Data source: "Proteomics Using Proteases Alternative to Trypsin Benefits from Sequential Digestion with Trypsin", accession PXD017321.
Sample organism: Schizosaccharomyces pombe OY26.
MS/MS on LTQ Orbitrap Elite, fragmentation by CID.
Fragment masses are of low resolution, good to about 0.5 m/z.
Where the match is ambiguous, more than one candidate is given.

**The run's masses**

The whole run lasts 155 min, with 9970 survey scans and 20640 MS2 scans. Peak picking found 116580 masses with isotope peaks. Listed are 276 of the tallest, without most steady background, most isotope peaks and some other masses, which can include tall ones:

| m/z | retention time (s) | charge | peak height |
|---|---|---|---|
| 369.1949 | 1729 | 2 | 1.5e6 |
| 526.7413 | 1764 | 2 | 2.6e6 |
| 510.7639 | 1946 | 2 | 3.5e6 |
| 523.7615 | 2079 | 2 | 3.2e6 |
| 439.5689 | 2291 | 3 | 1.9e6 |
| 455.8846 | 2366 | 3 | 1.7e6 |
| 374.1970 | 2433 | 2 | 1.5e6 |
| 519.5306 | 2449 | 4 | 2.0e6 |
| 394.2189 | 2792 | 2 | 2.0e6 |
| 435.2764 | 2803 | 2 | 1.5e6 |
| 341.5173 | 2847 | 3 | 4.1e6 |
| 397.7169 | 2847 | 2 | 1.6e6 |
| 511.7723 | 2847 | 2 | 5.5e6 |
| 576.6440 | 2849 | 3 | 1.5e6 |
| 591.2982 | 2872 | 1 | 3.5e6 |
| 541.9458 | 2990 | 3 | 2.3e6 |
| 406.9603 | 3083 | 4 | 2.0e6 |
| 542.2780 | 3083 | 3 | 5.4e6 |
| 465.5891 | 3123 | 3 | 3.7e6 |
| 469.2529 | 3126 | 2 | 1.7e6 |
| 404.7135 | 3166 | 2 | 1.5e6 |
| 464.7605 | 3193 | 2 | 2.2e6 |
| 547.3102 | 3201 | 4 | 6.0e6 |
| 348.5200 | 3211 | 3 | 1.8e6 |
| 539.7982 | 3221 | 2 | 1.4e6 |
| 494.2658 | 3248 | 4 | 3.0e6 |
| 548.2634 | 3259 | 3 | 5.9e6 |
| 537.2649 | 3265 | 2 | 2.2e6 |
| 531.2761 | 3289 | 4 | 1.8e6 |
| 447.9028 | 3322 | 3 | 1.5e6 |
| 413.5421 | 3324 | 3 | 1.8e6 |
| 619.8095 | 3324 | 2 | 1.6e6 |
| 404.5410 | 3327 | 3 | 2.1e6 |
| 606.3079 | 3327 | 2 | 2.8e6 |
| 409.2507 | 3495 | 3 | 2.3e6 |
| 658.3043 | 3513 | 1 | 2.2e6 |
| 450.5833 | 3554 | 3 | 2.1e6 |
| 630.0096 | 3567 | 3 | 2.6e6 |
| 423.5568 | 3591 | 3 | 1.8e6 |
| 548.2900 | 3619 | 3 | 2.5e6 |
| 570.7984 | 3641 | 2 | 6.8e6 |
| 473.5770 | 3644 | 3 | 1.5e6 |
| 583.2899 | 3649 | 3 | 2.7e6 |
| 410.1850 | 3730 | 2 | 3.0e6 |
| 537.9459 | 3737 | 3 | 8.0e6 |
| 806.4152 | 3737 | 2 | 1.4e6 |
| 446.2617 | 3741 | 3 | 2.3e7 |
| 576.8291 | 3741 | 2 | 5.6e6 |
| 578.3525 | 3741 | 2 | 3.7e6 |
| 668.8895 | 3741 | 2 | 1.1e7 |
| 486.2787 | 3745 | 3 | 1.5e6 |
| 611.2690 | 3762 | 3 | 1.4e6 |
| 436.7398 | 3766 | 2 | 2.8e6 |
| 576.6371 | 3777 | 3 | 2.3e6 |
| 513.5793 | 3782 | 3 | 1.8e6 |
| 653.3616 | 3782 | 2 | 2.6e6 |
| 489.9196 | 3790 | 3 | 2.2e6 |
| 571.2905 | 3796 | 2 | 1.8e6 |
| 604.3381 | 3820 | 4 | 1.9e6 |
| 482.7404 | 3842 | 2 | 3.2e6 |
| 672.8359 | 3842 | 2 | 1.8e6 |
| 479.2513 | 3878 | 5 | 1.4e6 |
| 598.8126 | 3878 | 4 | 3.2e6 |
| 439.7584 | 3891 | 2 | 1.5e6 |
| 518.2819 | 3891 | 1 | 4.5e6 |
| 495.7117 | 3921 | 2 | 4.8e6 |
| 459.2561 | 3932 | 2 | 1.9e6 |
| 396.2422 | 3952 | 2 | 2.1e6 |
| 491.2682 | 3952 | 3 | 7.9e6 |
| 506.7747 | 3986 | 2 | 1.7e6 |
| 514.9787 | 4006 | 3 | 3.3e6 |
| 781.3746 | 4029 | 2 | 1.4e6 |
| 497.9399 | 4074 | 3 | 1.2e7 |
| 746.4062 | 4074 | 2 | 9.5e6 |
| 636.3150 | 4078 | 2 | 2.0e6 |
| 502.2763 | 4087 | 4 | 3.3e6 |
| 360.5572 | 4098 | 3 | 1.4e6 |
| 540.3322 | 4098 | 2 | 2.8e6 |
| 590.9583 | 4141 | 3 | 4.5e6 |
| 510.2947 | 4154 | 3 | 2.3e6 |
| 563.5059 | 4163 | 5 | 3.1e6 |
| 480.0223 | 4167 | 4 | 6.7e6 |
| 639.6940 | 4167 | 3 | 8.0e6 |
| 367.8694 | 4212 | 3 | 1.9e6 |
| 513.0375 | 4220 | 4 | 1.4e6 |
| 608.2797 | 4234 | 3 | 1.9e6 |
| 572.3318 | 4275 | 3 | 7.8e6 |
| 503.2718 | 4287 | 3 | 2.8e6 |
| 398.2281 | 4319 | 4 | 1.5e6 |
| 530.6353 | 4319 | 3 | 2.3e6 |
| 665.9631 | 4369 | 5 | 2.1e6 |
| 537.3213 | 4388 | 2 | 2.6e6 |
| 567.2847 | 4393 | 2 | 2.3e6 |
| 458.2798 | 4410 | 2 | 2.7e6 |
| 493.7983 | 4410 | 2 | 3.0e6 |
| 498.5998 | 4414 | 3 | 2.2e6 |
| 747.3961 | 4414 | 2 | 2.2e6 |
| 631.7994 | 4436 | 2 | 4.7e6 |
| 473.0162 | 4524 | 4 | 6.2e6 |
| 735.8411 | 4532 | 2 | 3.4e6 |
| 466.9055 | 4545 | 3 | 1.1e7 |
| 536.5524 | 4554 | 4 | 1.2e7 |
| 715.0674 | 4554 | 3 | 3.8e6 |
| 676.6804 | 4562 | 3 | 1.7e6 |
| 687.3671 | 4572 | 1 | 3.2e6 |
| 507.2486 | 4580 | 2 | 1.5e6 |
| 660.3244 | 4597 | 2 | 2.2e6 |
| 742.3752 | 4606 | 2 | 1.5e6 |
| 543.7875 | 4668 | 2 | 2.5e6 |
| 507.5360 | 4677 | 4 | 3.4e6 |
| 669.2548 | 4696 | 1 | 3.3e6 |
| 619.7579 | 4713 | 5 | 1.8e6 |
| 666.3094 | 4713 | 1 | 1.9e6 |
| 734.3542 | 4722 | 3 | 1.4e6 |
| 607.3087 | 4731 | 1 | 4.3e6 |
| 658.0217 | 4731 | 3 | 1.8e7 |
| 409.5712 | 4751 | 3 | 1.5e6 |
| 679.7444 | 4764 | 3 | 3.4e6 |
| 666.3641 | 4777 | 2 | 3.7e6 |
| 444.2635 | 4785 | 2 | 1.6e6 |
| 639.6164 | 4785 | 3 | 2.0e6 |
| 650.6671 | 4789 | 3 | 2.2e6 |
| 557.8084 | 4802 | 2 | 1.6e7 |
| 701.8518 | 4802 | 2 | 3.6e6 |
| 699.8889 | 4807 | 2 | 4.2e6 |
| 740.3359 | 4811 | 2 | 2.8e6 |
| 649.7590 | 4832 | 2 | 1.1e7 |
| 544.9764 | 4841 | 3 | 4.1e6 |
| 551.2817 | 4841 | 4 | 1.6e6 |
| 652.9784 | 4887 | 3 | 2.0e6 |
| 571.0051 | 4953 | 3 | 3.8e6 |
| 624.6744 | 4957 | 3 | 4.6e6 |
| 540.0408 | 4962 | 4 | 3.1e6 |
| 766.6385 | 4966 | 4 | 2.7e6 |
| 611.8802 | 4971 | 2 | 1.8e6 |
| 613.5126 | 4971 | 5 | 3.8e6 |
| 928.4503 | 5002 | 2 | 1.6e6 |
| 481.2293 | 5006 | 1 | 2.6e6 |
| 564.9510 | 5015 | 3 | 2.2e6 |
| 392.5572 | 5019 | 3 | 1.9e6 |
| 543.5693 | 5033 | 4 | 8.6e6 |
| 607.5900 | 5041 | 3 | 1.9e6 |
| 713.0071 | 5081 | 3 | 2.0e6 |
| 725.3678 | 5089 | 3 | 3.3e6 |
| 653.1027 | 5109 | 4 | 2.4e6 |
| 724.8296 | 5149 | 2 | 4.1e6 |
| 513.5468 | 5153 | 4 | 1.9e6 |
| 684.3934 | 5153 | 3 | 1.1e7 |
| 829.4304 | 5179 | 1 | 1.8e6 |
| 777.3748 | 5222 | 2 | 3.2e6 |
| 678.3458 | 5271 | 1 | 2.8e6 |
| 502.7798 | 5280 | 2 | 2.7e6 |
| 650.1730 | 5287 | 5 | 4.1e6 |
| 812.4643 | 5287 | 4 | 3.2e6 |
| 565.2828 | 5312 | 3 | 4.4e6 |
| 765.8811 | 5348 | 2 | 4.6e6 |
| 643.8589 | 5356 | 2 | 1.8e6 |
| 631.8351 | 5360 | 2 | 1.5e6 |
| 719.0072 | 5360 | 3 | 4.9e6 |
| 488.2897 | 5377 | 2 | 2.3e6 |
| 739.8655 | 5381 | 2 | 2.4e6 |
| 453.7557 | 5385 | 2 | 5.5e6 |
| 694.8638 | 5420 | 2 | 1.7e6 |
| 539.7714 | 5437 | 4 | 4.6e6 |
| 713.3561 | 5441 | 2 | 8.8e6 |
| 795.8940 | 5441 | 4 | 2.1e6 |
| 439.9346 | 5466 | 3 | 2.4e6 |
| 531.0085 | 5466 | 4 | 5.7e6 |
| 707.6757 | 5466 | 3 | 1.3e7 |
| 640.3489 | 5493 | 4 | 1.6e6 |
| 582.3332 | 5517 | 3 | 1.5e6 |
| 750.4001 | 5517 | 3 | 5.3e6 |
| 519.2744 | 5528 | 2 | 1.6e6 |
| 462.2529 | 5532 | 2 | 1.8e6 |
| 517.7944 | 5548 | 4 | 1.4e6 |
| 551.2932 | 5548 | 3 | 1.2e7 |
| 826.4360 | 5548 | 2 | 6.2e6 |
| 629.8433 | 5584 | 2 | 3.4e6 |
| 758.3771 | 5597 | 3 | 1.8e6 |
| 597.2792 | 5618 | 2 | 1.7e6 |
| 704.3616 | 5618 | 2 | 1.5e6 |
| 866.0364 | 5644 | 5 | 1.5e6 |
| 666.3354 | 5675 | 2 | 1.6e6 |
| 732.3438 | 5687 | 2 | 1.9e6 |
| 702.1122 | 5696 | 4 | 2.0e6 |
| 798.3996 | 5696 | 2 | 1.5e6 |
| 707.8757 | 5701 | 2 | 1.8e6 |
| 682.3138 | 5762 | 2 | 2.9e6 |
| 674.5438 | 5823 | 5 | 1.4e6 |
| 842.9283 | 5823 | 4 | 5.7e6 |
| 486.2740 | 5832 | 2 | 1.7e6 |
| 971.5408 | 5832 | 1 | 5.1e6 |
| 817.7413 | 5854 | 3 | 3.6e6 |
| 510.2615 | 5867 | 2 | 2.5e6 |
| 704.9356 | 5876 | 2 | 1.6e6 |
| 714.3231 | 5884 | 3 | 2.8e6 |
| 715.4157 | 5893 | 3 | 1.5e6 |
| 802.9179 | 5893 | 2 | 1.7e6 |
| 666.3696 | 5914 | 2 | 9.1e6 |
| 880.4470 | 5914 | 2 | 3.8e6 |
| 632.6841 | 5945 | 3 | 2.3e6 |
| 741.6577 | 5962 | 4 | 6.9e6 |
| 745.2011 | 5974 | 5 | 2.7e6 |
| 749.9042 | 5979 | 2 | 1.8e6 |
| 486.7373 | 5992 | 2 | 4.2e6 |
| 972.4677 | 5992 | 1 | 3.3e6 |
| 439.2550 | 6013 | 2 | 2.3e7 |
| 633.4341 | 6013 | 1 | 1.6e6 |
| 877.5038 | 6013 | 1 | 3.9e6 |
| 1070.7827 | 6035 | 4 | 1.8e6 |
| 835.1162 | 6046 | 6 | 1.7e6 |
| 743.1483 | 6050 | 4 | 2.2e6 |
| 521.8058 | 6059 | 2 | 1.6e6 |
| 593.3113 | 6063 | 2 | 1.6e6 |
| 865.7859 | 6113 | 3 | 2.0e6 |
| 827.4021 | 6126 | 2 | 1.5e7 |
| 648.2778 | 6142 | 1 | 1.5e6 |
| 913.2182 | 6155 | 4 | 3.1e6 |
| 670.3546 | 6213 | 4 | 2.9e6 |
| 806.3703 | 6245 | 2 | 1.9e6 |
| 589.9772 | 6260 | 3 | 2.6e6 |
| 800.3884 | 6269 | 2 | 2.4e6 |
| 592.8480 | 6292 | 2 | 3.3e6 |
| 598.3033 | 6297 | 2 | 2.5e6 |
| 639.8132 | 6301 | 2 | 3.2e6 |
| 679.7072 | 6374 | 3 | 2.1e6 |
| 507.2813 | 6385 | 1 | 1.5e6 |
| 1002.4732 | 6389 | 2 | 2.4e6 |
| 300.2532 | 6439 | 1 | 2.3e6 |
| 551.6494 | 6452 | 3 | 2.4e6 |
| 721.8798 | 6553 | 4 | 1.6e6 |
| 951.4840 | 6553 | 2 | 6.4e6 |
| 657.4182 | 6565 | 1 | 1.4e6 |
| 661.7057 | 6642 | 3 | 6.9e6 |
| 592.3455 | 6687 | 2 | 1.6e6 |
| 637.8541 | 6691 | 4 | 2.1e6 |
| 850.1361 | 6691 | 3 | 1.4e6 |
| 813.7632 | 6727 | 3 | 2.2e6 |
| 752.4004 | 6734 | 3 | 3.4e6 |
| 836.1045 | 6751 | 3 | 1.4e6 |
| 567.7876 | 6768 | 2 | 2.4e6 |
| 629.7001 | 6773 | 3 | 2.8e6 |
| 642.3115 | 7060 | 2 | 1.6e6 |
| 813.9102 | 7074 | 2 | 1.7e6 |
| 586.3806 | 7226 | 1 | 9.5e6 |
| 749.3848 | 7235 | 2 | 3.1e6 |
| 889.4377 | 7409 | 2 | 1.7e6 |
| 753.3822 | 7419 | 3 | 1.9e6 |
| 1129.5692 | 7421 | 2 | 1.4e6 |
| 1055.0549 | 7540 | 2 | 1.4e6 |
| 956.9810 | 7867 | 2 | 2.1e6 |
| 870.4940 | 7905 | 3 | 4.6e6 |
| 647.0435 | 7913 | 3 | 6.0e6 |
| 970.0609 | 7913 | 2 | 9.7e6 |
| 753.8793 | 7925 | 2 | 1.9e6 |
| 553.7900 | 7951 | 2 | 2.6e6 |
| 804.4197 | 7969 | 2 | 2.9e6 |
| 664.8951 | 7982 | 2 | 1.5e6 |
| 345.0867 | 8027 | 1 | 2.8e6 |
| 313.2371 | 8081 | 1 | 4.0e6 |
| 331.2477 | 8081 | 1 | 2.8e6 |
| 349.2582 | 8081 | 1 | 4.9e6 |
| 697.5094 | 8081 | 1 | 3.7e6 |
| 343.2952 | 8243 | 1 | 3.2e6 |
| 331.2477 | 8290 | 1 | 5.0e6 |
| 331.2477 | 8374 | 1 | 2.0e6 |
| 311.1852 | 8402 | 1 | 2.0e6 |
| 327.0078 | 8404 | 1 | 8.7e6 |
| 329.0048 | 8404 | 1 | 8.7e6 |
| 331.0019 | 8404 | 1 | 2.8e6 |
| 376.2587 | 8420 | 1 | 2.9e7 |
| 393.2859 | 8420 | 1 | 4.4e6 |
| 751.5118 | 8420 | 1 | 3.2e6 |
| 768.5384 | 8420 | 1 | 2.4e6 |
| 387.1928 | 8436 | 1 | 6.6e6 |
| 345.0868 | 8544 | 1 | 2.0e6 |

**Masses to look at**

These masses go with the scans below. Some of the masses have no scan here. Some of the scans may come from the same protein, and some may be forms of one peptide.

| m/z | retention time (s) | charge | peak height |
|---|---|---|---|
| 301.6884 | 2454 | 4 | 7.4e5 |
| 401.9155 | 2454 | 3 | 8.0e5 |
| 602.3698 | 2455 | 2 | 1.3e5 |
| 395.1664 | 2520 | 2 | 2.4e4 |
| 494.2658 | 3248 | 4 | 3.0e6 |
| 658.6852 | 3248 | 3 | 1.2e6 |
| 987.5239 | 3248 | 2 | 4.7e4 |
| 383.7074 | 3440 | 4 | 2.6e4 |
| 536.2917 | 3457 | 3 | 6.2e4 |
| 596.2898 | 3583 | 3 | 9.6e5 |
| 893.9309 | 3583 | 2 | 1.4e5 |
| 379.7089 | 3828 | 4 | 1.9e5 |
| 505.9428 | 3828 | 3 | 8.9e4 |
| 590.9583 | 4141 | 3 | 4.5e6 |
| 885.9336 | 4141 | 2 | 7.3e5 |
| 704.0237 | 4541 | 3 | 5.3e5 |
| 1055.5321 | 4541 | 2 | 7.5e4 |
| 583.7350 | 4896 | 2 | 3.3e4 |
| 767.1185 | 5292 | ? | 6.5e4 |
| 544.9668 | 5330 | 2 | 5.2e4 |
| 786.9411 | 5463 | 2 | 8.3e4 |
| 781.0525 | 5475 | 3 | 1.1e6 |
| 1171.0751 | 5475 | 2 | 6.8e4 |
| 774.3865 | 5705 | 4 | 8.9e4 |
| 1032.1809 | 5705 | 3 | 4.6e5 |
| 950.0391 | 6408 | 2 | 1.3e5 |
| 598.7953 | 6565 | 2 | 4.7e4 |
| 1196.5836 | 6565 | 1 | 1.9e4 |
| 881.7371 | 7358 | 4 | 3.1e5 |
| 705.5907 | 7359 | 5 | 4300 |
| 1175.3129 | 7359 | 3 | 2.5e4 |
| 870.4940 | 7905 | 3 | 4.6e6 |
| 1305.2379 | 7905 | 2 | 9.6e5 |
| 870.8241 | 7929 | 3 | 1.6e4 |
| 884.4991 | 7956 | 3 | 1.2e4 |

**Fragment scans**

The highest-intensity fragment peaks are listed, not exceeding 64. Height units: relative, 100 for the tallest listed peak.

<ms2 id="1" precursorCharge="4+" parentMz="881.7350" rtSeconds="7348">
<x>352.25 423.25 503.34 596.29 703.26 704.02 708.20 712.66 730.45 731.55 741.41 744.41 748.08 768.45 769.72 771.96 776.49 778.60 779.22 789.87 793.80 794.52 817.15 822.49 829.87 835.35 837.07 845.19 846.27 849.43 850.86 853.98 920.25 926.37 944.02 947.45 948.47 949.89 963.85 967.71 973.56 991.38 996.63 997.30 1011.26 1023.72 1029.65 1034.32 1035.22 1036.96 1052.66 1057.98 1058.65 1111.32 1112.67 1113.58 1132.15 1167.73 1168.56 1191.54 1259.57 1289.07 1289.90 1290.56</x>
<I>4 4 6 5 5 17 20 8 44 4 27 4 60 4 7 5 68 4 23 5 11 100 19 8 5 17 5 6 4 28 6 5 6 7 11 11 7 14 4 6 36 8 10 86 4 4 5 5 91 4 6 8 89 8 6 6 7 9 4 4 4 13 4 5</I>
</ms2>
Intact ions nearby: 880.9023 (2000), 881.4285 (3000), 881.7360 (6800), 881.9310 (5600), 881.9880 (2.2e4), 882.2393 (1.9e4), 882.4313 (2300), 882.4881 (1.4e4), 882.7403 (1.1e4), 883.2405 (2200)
Identified fragments:
352.25 → y(3)
423.25 → y(4)
947.45 → y(10)
1035.22 → y(20)++
1111.32 → b(21)++
741.41 → b(21)+++
1167.73 → b(22)++
779.22 → b(22)+++
817.15 → b(23)+++
1289.07 → b(24)++
973.56 → b(28)+++
997.30 → b(29)+++
949.89 → y(18)++ or b(27)+++
1058.65 → b(31)+++ or y(11)-H2O
948.47 → y(10) isotope
Sequences that fit:
* DSQRQATKDAGLIAGLNVLRIINEPTAAAIAYGL (probable)

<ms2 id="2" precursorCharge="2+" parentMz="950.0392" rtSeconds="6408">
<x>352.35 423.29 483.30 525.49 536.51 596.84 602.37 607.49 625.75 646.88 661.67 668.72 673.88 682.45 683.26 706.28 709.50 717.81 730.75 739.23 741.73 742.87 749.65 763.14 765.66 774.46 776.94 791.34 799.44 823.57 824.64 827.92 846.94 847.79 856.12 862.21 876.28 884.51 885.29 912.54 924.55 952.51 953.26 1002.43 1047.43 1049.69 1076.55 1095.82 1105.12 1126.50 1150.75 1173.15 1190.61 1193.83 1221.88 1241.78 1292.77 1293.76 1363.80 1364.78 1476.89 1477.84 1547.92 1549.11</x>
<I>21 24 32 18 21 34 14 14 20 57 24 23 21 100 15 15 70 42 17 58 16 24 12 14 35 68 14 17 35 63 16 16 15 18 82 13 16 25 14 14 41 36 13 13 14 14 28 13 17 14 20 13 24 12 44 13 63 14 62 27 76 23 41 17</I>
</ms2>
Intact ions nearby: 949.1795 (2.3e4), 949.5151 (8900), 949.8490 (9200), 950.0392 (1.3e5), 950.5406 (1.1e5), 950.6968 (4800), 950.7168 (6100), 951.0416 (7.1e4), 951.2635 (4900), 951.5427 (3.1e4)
Identified fragments:
352.35 → y(3)
423.29 → y(4)
607.49 → y(6)
1076.55 → y(11)
1190.61 → y(12)
483.30 → b(4)
709.50 → b(6)
823.57 → b(7)
952.51 → b(8)
1049.69 → b(9)
525.49 → b(9)++
1150.75 → b(10)
1292.77 → b(12)
646.88 → b(12)++
1363.80 → b(13)
682.45 → b(13)++
1476.89 → b(14)
739.23 → b(14)++
1547.92 → b(15)
774.46 → b(15)++
856.12 → b(16)++
924.55 → a(8)
824.64 → b(7) isotope
1293.76 → b(12) isotope
1364.78 → b(13) isotope
1477.84 → b(14) isotope
1549.11 → b(15) isotope
Sequences that fit:
* NVLRIINEPTAAAIAYGL (confident)

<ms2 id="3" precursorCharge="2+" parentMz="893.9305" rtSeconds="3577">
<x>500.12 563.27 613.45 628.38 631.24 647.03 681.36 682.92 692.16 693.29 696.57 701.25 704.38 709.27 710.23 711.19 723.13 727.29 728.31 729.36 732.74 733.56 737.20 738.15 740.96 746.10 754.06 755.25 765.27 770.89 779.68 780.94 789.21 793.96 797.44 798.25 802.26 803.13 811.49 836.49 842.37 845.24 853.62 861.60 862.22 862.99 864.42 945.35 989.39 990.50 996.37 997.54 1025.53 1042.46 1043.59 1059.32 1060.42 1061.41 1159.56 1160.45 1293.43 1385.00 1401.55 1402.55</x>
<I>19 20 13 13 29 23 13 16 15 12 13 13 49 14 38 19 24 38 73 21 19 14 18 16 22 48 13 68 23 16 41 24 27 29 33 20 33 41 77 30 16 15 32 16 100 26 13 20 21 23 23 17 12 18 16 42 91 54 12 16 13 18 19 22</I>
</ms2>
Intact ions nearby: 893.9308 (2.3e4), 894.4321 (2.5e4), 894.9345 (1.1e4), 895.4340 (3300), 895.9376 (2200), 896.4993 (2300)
Identified fragments:
631.24 → y(5)
728.31 → y(6)
842.37 → y(7)
989.39 → y(8)
1060.42 → y(9)
1159.56 → y(10)
1401.55 → y(12)
701.25 → y(12)++
765.27 → y(13)++
836.49 → y(15)++
500.12 → b(5)
628.38 → b(6)
727.29 → b(7)
945.35 → b(9)
1059.32 → b(10)
1293.43 → b(12)
704.38 → b(13)++
811.49 → b(15)++
709.27 → b(7)-H2O
710.23 → b(7)-NH3
1042.46 → b(10)-NH3 or y(9)-H2O
711.19 → b(7)-NH3 isotope
729.36 → y(6) isotope
1061.41 → y(9) isotope
Sequences that fit:
* DAAKNQVAM(+15.99)NPHNTIF (confident)

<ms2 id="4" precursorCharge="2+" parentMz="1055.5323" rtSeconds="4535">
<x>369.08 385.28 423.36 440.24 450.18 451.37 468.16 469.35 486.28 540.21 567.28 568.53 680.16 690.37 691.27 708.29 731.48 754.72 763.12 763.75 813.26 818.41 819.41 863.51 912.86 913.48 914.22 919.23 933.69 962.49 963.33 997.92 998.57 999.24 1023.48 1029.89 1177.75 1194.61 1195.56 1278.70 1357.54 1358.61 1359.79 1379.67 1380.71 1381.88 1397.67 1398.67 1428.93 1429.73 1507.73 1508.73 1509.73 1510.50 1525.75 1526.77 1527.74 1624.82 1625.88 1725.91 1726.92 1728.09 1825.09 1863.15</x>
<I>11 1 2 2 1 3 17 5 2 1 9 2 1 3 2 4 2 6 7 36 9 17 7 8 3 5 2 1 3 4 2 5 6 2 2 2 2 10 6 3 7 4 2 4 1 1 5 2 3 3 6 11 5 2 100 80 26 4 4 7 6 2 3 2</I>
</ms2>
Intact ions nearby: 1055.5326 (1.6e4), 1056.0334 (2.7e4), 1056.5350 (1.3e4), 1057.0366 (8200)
Identified fragments:
731.48 → y(6)
818.41 → y(7)
1194.61 → y(10)
1357.54 → y(11)
1525.75 → y(13)
763.75 → y(13)++
1624.82 → y(14)
813.26 → y(14)++
1725.91 → y(15)
863.51 → y(15)++
1825.09 → y(16)
962.49 → y(17)++
486.28 → b(5)
1177.75 → b(11)
1379.67 → b(13)
1508.73 → y(13)-NH3
468.16 → b(5)-H2O
567.28 → b(6)-H2O
469.35 → b(5)-H2O isotope
819.41 → y(7) isotope
1195.56 → y(10) isotope
1358.61 → y(11) isotope
1380.71 → b(13) isotope
1509.73 → y(13)-NH3 isotope
1526.77 → y(13) isotope
1625.88 → y(14) isotope
1726.92 → y(15) isotope
Sequences that fit:
* DAVVTVPAYFNDSQRQATK (confident)

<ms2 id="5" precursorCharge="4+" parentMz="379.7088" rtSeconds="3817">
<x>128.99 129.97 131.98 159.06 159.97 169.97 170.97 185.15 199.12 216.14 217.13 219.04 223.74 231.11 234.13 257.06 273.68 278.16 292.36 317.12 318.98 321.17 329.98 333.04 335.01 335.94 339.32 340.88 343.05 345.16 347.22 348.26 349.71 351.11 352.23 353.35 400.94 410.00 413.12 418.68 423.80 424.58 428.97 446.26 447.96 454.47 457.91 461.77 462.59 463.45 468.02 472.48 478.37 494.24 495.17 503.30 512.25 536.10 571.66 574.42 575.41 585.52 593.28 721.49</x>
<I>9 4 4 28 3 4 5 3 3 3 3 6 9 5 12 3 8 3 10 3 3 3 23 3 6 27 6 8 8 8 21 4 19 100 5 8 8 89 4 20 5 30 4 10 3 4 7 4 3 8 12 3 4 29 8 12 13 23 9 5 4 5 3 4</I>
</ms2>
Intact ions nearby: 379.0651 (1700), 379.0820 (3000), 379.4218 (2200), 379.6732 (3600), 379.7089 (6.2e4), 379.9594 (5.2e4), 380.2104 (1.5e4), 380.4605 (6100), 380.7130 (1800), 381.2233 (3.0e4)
Identified fragments:
234.13 → y(2)
347.22 → y(3)
446.26 → y(4)
223.74 → y(4)++
574.42 → y(5)
721.49 → y(6)
410.00 → y(7)++
273.68 → y(7)+++
571.66 → y(9)++
512.25 → b(4)
349.71 → b(5)++
536.10 → b(8)++
216.14 → y(2)-H2O
400.94 → y(7)-H2O++
219.04 → a(2)
159.06 → Imm-W
Sequences that fit:
* DMKHWPFKVISK (confident)

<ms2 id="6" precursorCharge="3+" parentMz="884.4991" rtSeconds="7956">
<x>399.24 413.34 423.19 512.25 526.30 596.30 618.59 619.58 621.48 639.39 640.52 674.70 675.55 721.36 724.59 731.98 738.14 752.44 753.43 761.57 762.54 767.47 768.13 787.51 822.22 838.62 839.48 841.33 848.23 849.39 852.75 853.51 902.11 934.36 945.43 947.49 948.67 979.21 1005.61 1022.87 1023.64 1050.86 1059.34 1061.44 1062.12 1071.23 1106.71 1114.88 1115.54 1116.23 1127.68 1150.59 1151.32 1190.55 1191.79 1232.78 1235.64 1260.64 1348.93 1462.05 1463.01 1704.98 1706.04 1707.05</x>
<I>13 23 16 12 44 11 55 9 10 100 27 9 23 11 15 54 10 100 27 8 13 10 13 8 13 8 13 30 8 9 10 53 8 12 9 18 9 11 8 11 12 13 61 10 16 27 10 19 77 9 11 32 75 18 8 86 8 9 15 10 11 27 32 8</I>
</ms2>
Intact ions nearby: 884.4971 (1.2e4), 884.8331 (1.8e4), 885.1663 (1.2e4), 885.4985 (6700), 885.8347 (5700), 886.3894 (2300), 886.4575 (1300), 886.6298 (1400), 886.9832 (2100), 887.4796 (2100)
Identified fragments:
423.19 → y(4)
947.49 → y(10)
1190.55 → y(12)
399.24 → b(4)
512.25 → b(5)
1235.64 → b(12)
618.59 → b(12)++
1348.93 → b(13)
1704.98 → b(16)
1115.54 → b(22)++
1150.59 → b(23)++
1260.64 → b(25)++
849.39 → b(9)-H2O
839.48 → a(9)
948.67 → y(10) isotope
1706.04 → b(16) isotope
Sequences that fit:
* (+42.01)-DAGLIAGLNVLRIINEPTAAAIAYGL (unlikely)

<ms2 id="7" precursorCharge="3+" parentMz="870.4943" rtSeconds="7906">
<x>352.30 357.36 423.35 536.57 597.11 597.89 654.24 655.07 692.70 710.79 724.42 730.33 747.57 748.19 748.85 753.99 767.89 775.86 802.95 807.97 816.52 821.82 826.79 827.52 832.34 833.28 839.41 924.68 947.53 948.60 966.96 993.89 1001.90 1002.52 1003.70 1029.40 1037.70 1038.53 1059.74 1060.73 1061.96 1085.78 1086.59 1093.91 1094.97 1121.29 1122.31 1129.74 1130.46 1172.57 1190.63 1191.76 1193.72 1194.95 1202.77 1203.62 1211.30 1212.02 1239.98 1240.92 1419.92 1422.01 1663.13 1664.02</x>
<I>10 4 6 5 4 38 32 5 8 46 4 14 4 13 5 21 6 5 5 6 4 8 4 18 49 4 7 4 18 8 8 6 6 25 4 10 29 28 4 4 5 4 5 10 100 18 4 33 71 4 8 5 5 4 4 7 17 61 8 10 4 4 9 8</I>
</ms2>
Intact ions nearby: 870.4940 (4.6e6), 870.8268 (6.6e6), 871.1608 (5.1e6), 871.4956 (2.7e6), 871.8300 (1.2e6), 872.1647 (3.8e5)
Relative to scan 2, the neutral mass is about 710.40 Da heavier. Shared peaks include scan 2's y(3), y(4) and y(12). Moved by the same mass, divided by the ion's charge: scan 2's b(4) to 1193.72 (b(12) here), b(6) to 1419.92 (b(14) here), b(8) to 1663.13 (b(16) here), b(12)++ to 1002.52 (b(20)++ here), b(15)++ to 1129.74 (b(23)++ here).
Identified fragments:
352.30 → y(3)
423.35 → y(4)
536.57 → y(5)
947.53 → y(10)
1190.63 → y(12)
357.36 → b(4)
924.68 → b(10)
1193.72 → b(12)
654.24 → b(13)++
1419.92 → b(14)
710.79 → b(14)++
767.89 → b(15)++
1663.13 → b(16)
832.34 → b(16)++
966.96 → b(19)++
1002.52 → b(20)++
1129.74 → b(23)++
1211.30 → b(24)++
1239.98 → b(25)++
1037.70 → b(11) or b(21)++
948.60 → y(10) isotope
1191.76 → y(12) isotope
1664.02 → b(16) isotope
Sequences that fit:
* DAGLIAGLNVLRIINEPTAAAIAYGL (confident)

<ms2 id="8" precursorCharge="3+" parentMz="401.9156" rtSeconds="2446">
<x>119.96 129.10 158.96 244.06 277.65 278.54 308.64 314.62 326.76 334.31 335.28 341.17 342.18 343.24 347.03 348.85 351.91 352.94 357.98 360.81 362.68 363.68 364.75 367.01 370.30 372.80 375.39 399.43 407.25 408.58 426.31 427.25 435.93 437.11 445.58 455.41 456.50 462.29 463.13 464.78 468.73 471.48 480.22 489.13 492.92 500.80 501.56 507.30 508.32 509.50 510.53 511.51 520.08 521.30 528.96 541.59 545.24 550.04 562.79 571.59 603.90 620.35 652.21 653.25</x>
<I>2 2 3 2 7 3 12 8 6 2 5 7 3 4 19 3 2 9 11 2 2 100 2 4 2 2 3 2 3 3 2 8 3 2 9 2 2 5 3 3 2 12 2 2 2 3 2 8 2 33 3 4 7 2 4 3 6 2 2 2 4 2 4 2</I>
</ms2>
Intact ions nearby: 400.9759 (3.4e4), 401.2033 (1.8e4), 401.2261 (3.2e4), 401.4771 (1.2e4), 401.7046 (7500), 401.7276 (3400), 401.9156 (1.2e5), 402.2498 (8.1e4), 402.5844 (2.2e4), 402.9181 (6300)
Identified fragments:
507.30 → y(4)
445.58 → y(7)++
509.50 → y(8)++
363.68 → y(9)+++
471.48 → b(4)
347.03 → b(9)+++
508.32 → y(4) isotope
Sequences that fit:
* DAKRLIGRKF (confident)

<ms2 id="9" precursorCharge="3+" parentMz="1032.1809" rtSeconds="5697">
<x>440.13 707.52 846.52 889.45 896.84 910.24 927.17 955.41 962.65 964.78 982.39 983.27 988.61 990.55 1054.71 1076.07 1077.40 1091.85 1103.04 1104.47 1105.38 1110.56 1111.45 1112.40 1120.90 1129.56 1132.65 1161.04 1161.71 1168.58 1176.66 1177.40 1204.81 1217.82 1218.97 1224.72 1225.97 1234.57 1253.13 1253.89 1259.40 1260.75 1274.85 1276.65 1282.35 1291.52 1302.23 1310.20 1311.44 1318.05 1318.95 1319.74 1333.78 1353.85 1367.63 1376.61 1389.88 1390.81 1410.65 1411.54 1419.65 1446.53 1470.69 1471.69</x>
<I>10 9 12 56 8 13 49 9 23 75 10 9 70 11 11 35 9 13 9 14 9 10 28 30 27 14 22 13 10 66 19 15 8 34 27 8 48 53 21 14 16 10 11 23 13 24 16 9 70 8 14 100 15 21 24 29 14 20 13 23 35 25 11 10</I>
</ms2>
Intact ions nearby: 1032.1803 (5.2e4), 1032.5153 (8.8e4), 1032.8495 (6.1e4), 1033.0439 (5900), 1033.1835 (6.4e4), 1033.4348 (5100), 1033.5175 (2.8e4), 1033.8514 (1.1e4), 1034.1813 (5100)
Identified fragments:
1129.56 → y(10)
1276.65 → y(11)
707.52 → y(12)++
1470.69 → y(13)
990.55 → y(17)++
1091.85 → y(19)++
1176.66 → y(21)++
1234.57 → y(22)++
1419.65 → y(26)++
910.24 → b(17)++
889.45 → b(24)+++
1389.88 → b(25)++
927.17 → b(25)+++
1446.53 → b(26)++
964.78 → b(26)+++
988.61 → b(27)+++
1471.69 → y(13) isotope
Sequences that fit:
* (+42.01)-SKSIGIDLGTTYSC(+57.02)VGHFSNNRVEIIAN (probable)

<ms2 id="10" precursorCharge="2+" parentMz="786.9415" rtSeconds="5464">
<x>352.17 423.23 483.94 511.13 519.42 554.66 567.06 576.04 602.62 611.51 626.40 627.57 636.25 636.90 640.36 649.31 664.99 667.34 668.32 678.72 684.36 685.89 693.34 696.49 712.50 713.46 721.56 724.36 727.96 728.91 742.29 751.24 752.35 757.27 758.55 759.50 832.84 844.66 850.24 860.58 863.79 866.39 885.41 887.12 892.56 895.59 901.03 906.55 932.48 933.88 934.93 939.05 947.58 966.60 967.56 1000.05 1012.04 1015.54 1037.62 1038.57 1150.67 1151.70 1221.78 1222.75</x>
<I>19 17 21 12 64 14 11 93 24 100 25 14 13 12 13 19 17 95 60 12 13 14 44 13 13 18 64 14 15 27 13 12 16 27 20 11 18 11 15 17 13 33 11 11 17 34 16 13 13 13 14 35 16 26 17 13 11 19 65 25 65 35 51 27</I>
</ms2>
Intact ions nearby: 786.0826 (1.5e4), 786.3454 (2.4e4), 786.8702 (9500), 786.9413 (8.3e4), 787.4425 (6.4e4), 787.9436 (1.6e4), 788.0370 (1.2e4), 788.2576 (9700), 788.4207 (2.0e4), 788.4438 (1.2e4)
Relative to scan 2, this peptide measures about 326.20 Da lighter. Recurring here: scan 2's y(3) and y(4). Shifted by that mass, divided by the ion's charge: scan 2's b(8) to 626.40 (b(5) here), b(12) to 966.60 (b(9) here), b(13) to 1037.62 (b(10) here), b(13)++ to 519.42 (b(10)++ here), b(14) to 1150.67 (b(11) here).
Identified fragments:
352.17 → y(3)
423.23 → y(4)
947.58 → y(10)
626.40 → b(5)
895.59 → b(8)
966.60 → b(9)
1037.62 → b(10)
519.42 → b(10)++
1150.67 → b(11)
576.04 → b(11)++
1221.78 → b(12)
611.51 → b(12)++
721.56 → b(14)++
967.56 → b(9) isotope
1038.57 → b(10) isotope
1151.70 → b(11) isotope
1222.75 → b(12) isotope
Sequences that fit:
* RIINEPTAAAIAYGL (confident)

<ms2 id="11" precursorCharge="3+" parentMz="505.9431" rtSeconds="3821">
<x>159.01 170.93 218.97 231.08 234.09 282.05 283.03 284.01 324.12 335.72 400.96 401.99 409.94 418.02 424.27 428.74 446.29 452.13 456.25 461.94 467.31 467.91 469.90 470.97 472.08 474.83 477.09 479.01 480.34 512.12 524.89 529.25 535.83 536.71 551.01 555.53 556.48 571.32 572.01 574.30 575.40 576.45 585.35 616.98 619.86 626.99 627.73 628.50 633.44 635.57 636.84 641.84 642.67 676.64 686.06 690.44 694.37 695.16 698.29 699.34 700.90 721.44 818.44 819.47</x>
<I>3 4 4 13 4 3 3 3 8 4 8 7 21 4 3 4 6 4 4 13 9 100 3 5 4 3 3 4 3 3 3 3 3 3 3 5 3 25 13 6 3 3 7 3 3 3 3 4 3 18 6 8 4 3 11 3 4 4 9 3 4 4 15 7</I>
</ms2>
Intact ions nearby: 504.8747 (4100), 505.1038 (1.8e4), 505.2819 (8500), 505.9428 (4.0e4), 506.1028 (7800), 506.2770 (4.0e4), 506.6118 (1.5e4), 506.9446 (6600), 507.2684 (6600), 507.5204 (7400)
The same neutral mass as scan 5, at another charge and at about the same time. Shared peaks include that scan's b(4), y(2), y(4), y(5), y(6), y(7)++ and y(9)++.
Identified fragments:
234.09 → y(2)
446.29 → y(4)
574.30 → y(5)
721.44 → y(6)
818.44 → y(7)
409.94 → y(7)++
571.32 → y(9)++
635.57 → y(10)++
467.91 → y(11)+++
512.12 → b(4)
698.29 → b(5)
400.96 → y(7)-H2O++
159.01 → Imm-W
575.40 → y(5) isotope
699.34 → b(5) isotope
819.47 → y(7) isotope
Sequences that fit:
* DMKHWPFKVISK (confident)

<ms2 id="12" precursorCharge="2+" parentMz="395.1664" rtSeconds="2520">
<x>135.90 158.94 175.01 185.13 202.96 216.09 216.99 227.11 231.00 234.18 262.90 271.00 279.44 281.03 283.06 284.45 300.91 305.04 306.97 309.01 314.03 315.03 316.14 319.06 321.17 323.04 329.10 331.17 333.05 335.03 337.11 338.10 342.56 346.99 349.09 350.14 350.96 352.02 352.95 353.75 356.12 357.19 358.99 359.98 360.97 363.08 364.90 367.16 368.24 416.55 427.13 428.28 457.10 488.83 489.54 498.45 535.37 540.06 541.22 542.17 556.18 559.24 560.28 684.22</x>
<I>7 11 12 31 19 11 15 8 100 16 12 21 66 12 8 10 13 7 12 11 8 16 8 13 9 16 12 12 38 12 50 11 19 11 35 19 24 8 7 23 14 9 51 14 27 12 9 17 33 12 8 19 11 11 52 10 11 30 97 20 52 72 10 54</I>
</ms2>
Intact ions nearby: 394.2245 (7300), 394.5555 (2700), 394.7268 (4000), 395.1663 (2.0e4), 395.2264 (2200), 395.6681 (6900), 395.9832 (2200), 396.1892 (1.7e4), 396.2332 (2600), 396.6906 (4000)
Identified fragments:
234.18 → y(2)
333.05 → y(3)
559.24 → y(5)
231.00 → b(2)
457.10 → b(4)
556.18 → b(5)
684.22 → b(6)
216.09 → y(2)-H2O
216.99 → y(2)-NH3
202.96 → a(2)
560.28 → y(5) isotope
Sequences that fit:
* DDPEVQS (likely)

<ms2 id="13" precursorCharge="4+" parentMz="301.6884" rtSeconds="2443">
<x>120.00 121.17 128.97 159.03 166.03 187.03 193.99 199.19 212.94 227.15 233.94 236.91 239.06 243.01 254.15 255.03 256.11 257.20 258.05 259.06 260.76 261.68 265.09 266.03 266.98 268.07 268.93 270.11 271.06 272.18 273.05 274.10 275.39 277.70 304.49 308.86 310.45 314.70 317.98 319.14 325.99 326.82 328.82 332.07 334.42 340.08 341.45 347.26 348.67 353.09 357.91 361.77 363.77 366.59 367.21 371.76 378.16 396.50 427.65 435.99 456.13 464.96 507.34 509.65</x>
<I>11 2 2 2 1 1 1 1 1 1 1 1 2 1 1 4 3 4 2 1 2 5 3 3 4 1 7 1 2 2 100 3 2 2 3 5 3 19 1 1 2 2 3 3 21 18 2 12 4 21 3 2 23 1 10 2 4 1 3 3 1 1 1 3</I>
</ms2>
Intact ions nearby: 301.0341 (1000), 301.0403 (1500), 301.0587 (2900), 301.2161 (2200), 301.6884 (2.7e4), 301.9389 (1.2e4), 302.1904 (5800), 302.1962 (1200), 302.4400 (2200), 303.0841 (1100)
Identified fragments:
367.21 → y(6)++
363.77 → y(9)+++
347.26 → b(9)+++
159.03 → a(2)
340.08 → y(8)+++ or b(6)-H2O++
120.00 → Imm-F
Sequences that fit:
* DAKRLIGRKF (confident)

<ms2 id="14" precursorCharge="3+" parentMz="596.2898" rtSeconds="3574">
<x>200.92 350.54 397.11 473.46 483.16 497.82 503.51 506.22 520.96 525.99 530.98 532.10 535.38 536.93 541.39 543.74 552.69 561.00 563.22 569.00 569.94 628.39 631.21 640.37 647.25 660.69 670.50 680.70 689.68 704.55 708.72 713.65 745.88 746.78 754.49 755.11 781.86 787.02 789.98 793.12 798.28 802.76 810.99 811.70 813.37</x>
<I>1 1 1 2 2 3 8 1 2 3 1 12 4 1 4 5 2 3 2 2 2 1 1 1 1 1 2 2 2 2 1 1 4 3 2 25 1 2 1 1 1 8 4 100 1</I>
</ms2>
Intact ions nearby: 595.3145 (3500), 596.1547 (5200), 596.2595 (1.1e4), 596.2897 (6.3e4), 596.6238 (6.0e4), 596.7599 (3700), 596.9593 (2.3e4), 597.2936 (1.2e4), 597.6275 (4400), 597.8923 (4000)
Identified fragments:
473.46 → b(9)++
704.55 → b(13)++
755.11 → b(14)++
811.70 → b(15)++
483.16 → b(5)-NH3
745.88 → b(14)-H2O++
Sequences that fit:
* DAAKNQVAM(+15.99)NPHNTIF (confident)

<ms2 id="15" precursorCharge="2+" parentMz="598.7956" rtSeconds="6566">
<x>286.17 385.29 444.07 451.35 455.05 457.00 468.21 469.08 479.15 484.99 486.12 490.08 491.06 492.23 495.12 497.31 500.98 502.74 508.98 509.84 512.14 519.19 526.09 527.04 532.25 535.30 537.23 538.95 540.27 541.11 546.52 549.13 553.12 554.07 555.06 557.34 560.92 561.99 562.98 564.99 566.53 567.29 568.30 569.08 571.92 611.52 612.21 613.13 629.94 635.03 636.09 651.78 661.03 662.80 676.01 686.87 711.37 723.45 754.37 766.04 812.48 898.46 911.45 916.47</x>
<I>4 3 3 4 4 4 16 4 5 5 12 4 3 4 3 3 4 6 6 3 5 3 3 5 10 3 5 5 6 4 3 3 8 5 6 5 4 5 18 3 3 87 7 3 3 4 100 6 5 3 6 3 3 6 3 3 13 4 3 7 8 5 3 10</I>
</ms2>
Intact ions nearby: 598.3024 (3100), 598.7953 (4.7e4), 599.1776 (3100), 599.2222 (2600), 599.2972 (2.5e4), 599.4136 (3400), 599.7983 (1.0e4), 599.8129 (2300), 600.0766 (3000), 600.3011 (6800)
Against scan 4, the neutral mass is about 913.47 Da lighter. Recurring here: that scan's b(5). Moved by the same mass: that scan's y(13) to 612.21 (y(5) here), y(14) to 711.37 (y(6) here), y(16) to 911.45 (y(8) here).
Identified fragments:
612.21 → y(5)
711.37 → y(6)
911.45 → y(8)
286.17 → b(3)
385.29 → b(4)
486.12 → b(5)
916.47 → b(9)
468.21 → b(5)-H2O
567.29 → b(6)-H2O
898.46 → b(9)-H2O
469.08 → b(5)-H2O isotope
568.30 → b(6)-H2O isotope
613.13 → y(5) isotope
Sequences that fit:
* DAVVTVPAYFN(+0.98) (confident)

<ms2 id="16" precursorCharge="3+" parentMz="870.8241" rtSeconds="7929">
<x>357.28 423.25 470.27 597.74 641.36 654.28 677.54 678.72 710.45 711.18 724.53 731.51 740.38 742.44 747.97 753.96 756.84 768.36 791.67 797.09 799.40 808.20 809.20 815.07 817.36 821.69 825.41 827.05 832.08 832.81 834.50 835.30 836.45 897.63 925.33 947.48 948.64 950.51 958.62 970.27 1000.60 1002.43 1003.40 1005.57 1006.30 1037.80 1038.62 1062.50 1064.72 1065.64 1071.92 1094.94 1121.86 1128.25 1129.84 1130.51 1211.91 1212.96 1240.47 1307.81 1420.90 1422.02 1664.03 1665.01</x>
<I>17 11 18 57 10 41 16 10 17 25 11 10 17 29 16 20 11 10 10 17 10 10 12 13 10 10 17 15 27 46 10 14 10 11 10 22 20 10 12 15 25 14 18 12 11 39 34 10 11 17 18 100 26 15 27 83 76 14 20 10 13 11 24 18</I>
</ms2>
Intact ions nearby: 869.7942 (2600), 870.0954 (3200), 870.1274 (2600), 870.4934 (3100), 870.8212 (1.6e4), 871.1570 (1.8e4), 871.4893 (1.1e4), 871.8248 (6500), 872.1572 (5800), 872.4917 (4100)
Compared with scan 7, this peptide measures about 0.99 Da heavier. The peaks in common include that scan's b(13)++, b(14)++, b(15)++, b(16)++, b(20)++, b(25)++, y(4) and y(10).
Identified fragments:
423.25 → y(4)
947.48 → y(10)
950.51 → y(18)++
357.28 → b(4)
470.27 → b(5)
925.33 → b(10)
597.74 → b(12)++
1307.81 → b(13)
654.28 → b(13)++
1420.90 → b(14)
711.18 → b(14)++
768.36 → b(15)++
1664.03 → b(16)
832.81 → b(16)++
1002.43 → b(20)++
1037.80 → b(21)++
1094.94 → b(22)++
1130.51 → b(23)++
1211.91 → b(24)++
1240.47 → b(25)++
731.51 → y(8)-H2O
1422.02 → b(14) isotope
1665.01 → b(16) isotope
Sequences that fit:
* DAGLIAGLN(+0.98)VLRIINEPTAAAIAYGL (likely)

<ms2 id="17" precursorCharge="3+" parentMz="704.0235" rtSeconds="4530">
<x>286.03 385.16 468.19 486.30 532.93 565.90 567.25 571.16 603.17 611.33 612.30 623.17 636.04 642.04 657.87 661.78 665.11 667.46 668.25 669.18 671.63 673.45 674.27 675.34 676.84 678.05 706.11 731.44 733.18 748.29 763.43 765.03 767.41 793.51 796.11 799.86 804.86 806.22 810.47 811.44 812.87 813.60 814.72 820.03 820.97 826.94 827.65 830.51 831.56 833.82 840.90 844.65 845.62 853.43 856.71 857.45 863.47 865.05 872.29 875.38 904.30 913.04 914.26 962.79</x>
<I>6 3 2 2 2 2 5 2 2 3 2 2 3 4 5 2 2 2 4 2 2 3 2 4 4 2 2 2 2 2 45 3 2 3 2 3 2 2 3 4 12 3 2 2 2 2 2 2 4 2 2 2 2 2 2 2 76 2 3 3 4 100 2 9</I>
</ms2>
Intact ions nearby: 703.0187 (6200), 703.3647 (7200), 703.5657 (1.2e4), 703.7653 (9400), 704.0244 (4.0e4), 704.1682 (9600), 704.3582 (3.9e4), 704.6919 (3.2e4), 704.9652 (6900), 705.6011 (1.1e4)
Same neutral mass as scan 4, at another charge and at about the same time. Recurring here: that scan's y(13)++, y(14)++, y(15)++ and y(17)++.
Identified fragments:
763.43 → y(13)++
812.87 → y(14)++
863.47 → y(15)++
913.04 → y(16)++
962.79 → y(17)++
286.03 → b(3)
385.16 → b(4)
Sequences that fit:
* DAVVTVPAYFNDSQRQATK (probable)

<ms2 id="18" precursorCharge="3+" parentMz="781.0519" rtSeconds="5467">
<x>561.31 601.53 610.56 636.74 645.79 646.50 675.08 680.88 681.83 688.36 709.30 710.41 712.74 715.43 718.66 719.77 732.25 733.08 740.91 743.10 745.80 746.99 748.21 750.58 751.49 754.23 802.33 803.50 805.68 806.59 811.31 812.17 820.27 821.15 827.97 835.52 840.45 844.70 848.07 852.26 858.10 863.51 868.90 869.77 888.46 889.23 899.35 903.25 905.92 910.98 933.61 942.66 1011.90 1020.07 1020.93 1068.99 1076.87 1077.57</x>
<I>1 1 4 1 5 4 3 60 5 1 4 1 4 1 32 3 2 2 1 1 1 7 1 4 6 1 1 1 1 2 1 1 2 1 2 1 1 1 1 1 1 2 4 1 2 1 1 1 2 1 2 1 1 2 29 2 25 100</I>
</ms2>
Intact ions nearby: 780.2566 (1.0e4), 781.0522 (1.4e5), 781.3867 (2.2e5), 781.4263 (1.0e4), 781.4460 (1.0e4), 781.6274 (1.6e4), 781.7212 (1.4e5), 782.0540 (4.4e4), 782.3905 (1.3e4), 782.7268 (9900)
Identified fragments:
610.56 → b(11)++
645.79 → b(12)++
680.88 → b(18)+++
1076.87 → b(19)++
718.66 → b(19)+++
868.90 → b(16)-H2O++
1020.93 → y(18)++ or b(18)++
Sequences that fit:
* DQGNRTTPSYVAFTDTERLIG (confident)

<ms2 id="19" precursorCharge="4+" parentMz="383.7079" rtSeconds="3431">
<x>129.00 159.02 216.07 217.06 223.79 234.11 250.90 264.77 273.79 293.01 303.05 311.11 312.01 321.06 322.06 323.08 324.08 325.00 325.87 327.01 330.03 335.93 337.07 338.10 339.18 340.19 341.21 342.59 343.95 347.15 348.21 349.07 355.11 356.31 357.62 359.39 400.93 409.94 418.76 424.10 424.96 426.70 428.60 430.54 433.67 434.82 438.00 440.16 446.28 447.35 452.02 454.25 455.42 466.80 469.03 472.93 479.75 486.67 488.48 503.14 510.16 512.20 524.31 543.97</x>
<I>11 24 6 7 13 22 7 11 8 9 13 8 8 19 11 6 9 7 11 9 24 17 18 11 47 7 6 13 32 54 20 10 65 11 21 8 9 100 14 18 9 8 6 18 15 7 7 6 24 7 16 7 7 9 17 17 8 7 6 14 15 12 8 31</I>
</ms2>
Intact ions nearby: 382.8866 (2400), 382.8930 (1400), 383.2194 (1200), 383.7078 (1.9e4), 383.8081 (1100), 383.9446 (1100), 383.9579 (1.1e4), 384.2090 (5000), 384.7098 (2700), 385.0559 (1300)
Relative to scan 11, this peptide measures about 16.00 Da heavier. The peaks in common include that scan's y(2), y(4) and y(7)++.
Identified fragments:
234.11 → y(2)
347.15 → y(3)
446.28 → y(4)
409.94 → y(7)++
264.77 → b(4)++
479.75 → b(7)++
543.97 → b(8)++
216.07 → y(2)-H2O
217.06 → y(2)-NH3
510.16 → b(4)-H2O
159.02 → Imm-W
447.35 → y(4) isotope
Sequences that fit:
* DM(+15.99)KHWPFKVISK (confident)

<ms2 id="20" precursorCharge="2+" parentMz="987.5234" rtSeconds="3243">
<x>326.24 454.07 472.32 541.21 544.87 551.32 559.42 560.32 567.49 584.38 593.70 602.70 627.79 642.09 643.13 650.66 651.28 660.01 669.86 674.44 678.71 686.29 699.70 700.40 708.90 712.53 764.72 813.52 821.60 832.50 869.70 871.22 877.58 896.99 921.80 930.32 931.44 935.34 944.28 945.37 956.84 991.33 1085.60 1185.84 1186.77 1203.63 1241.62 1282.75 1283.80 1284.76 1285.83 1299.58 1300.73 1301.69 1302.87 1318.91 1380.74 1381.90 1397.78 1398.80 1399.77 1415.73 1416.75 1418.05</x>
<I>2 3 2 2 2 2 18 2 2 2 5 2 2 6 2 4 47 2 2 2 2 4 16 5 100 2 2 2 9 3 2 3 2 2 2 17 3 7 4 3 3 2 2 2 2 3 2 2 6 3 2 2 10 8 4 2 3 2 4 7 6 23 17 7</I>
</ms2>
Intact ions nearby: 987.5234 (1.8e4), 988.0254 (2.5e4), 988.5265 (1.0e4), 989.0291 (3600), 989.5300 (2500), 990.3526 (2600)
Identified fragments:
559.42 → y(5)
930.32 → y(16)++
584.38 → b(5)
1185.84 → b(10)
1300.73 → b(11)
651.28 → b(11)++
1415.73 → b(12)
541.21 → y(5)-H2O
1203.63 → y(10)-NH3
454.07 → b(4)-NH3
1282.75 → b(11)-H2O
1283.80 → b(11)-NH3
1397.78 → b(12)-H2O
1398.80 → b(12)-NH3
821.60 → b(14)++ or y(14)-H2O++
560.32 → y(5) isotope
1284.76 → b(11)-NH3 isotope
1301.69 → b(11) isotope
1399.77 → b(12)-NH3 isotope
1416.75 → b(12) isotope
Sequences that fit:
* DAKRLIGRKFDDPEVQS (confident)

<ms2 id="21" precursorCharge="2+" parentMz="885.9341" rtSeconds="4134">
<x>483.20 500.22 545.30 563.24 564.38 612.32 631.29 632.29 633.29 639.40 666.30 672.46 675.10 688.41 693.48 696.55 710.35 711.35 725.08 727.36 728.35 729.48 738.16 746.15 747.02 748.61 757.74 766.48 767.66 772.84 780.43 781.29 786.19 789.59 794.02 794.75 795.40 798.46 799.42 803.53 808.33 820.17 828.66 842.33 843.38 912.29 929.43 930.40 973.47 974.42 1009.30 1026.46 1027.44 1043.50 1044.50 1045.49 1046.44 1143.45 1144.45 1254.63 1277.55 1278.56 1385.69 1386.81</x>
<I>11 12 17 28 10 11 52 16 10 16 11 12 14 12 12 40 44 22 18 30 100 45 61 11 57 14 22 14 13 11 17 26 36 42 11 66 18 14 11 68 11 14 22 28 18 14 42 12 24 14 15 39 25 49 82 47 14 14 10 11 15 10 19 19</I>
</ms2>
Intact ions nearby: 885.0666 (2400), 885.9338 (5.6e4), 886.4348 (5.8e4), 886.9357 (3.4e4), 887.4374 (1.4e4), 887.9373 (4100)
Against scan 3, this peptide measures about 15.99 Da lighter. The peaks in common include scan 3's b(5), b(7), y(5), y(6) and y(7). Shifted by that mass, divided by the ion's charge: that scan's b(9) to 929.43, b(10) to 1043.50, b(12) to 1277.55, b(13)++ to 696.55, b(15)++ to 803.53.
Identified fragments:
631.29 → y(5)
728.35 → y(6)
842.33 → y(7)
973.47 → y(8)
1044.50 → y(9)
1143.45 → y(10)
1385.69 → y(12)
693.48 → y(12)++
828.66 → y(15)++
500.22 → b(5)
727.36 → b(7)
798.46 → b(8)
929.43 → b(9)
1043.50 → b(10)
1277.55 → b(12)
696.55 → b(13)++
747.02 → b(14)++
803.53 → b(15)++
483.20 → b(5)-NH3
780.43 → b(8)-H2O
781.29 → b(8)-NH3
710.35 → b(7)-NH3 or y(6)-H2O
1026.46 → b(10)-NH3 or y(9)-H2O
632.29 → y(5) isotope
729.48 → y(6) isotope
843.38 → y(7) isotope
930.40 → b(9) isotope
974.42 → y(8) isotope
1045.49 → y(9) isotope
1144.45 → y(10) isotope
1278.56 → b(12) isotope
1386.81 → y(12) isotope
Sequences that fit:
* DAAKNQVAMNPHNTIF (confident)

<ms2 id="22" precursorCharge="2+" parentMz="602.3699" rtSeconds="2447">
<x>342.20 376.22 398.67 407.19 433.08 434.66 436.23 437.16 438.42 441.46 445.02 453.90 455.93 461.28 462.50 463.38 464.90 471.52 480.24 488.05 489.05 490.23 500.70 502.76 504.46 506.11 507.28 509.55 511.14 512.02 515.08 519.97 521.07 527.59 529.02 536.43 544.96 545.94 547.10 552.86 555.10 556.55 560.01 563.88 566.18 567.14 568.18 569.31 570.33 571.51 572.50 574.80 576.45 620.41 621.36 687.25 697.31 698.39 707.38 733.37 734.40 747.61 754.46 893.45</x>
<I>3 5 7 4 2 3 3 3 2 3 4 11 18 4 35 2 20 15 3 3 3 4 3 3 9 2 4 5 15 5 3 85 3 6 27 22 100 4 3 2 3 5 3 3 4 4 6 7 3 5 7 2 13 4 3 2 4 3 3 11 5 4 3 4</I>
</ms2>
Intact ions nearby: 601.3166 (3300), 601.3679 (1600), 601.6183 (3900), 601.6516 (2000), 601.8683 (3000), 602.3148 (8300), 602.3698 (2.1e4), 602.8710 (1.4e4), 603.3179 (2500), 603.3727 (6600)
Identified fragments:
507.28 → y(4)
620.41 → y(5)
733.37 → y(6)
544.96 → y(9)++
471.52 → b(4)
754.46 → b(7)
455.93 → b(8)++
519.97 → b(9)++
734.40 → y(6) isotope
Sequences that fit:
* DAKRLIGRKF (confident)

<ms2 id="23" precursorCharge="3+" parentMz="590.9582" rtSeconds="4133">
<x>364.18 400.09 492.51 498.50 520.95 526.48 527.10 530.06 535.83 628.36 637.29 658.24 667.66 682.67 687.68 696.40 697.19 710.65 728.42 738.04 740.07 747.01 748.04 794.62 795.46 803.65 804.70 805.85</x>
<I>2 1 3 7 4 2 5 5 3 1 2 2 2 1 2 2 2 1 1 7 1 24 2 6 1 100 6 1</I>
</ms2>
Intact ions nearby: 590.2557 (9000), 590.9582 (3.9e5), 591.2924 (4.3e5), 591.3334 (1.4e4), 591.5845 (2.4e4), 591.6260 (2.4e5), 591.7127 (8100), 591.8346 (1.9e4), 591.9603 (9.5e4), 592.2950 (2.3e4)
Identified fragments:
747.01 → b(14)++
803.65 → b(15)++
738.04 → b(14)-H2O++
794.62 → b(15)-H2O++
Sequences that fit:
* DAAKNQVAMNPHNTIF (probable)

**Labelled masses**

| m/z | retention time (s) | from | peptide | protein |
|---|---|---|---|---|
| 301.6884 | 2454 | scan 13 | DAKRLIGRKF | ssa2 |
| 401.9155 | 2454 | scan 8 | DAKRLIGRKF | ssa2 |
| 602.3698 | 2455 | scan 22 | DAKRLIGRKF | ssa2 |
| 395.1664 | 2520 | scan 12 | DDPEVQS (uncertain) | ssa2, if the peptide is right |
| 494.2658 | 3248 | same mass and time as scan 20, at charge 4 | DAKRLIGRKFDDPEVQS | ssa2 |
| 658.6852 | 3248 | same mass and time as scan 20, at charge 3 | DAKRLIGRKFDDPEVQS | ssa2 |
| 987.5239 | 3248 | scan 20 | DAKRLIGRKFDDPEVQS | ssa2 |
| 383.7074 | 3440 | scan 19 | DM(+15.99)KHWPFKVISK | ssa2 |
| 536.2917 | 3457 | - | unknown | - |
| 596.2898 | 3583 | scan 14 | DAAKNQVAM(+15.99)NPHNTIF | ssa2 (or a close relative) |
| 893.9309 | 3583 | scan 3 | DAAKNQVAM(+15.99)NPHNTIF | ssa2 (or a close relative) |
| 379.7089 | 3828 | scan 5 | DMKHWPFKVISK | ssa2 |
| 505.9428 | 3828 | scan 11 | DMKHWPFKVISK | ssa2 |
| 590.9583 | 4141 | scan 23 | DAAKNQVAMNPHNTIF | ssa2 (or a close relative) |
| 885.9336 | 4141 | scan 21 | DAAKNQVAMNPHNTIF | ssa2 (or a close relative) |
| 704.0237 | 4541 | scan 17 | DAVVTVPAYFNDSQRQATK | ssa2 (or a close relative) |
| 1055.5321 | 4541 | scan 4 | DAVVTVPAYFNDSQRQATK | ssa2 (or a close relative) |
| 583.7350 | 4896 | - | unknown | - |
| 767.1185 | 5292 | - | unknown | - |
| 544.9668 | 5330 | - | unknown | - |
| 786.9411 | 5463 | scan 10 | RIINEPTAAAIAYGL | ssa2 (or a close relative) |
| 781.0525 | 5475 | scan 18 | DQGNRTTPSYVAFTDTERLIG | ssa2 (or a close relative) |
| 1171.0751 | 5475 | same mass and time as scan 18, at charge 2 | DQGNRTTPSYVAFTDTERLIG | ssa2 (or a close relative) |
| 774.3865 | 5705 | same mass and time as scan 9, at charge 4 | (+42.01)-SKSIGIDLGTTYSC(+57.02)VGHFSNNRVEIIAN | ssa2 (or a close relative) |
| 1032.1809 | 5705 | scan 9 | (+42.01)-SKSIGIDLGTTYSC(+57.02)VGHFSNNRVEIIAN | ssa2 (or a close relative) |
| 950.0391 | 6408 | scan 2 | NVLRIINEPTAAAIAYGL | ssa2 (or a close relative) |
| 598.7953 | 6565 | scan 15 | DAVVTVPAYFN(+0.98) | ssa2 (or a close relative) |
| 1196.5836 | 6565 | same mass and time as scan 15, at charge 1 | DAVVTVPAYFN(+0.98) | ssa2 (or a close relative) |
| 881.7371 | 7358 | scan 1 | DSQRQATKDAGLIAGLNVLRIINEPTAAAIAYGL | ssa2 (or a close relative) |
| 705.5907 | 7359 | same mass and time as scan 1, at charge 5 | DSQRQATKDAGLIAGLNVLRIINEPTAAAIAYGL | ssa2 (or a close relative) |
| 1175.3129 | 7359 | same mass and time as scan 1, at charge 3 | DSQRQATKDAGLIAGLNVLRIINEPTAAAIAYGL | ssa2 (or a close relative) |
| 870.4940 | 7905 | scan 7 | DAGLIAGLNVLRIINEPTAAAIAYGL | ssa2 (or a close relative) |
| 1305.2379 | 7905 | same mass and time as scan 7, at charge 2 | DAGLIAGLNVLRIINEPTAAAIAYGL | ssa2 (or a close relative) |
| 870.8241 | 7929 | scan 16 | DAGLIAGLN(+0.98)VLRIINEPTAAAIAYGL (uncertain) | ssa2 (or a close relative), if the peptide is right |
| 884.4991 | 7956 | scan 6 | (+42.01)-DAGLIAGLNVLRIINEPTAAAIAYGL (only a guess) | ssa2 (or a close relative), if the peptide is right |

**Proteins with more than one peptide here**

- Scans 1, 2, 3, 4, 5, 7, 8, 9, 10, 11, 13, 14, 15, 17, 18, 19, 20, 21, 22 and 23: 12 peptides of Probable heat shock protein ssa2 (ssa2, O59855). These scans cover residues 2-95 and 139-183 of its 647 residues. 9 of the peptides could also come from a close relative. Scans 6, 12 and 16 may belong here too.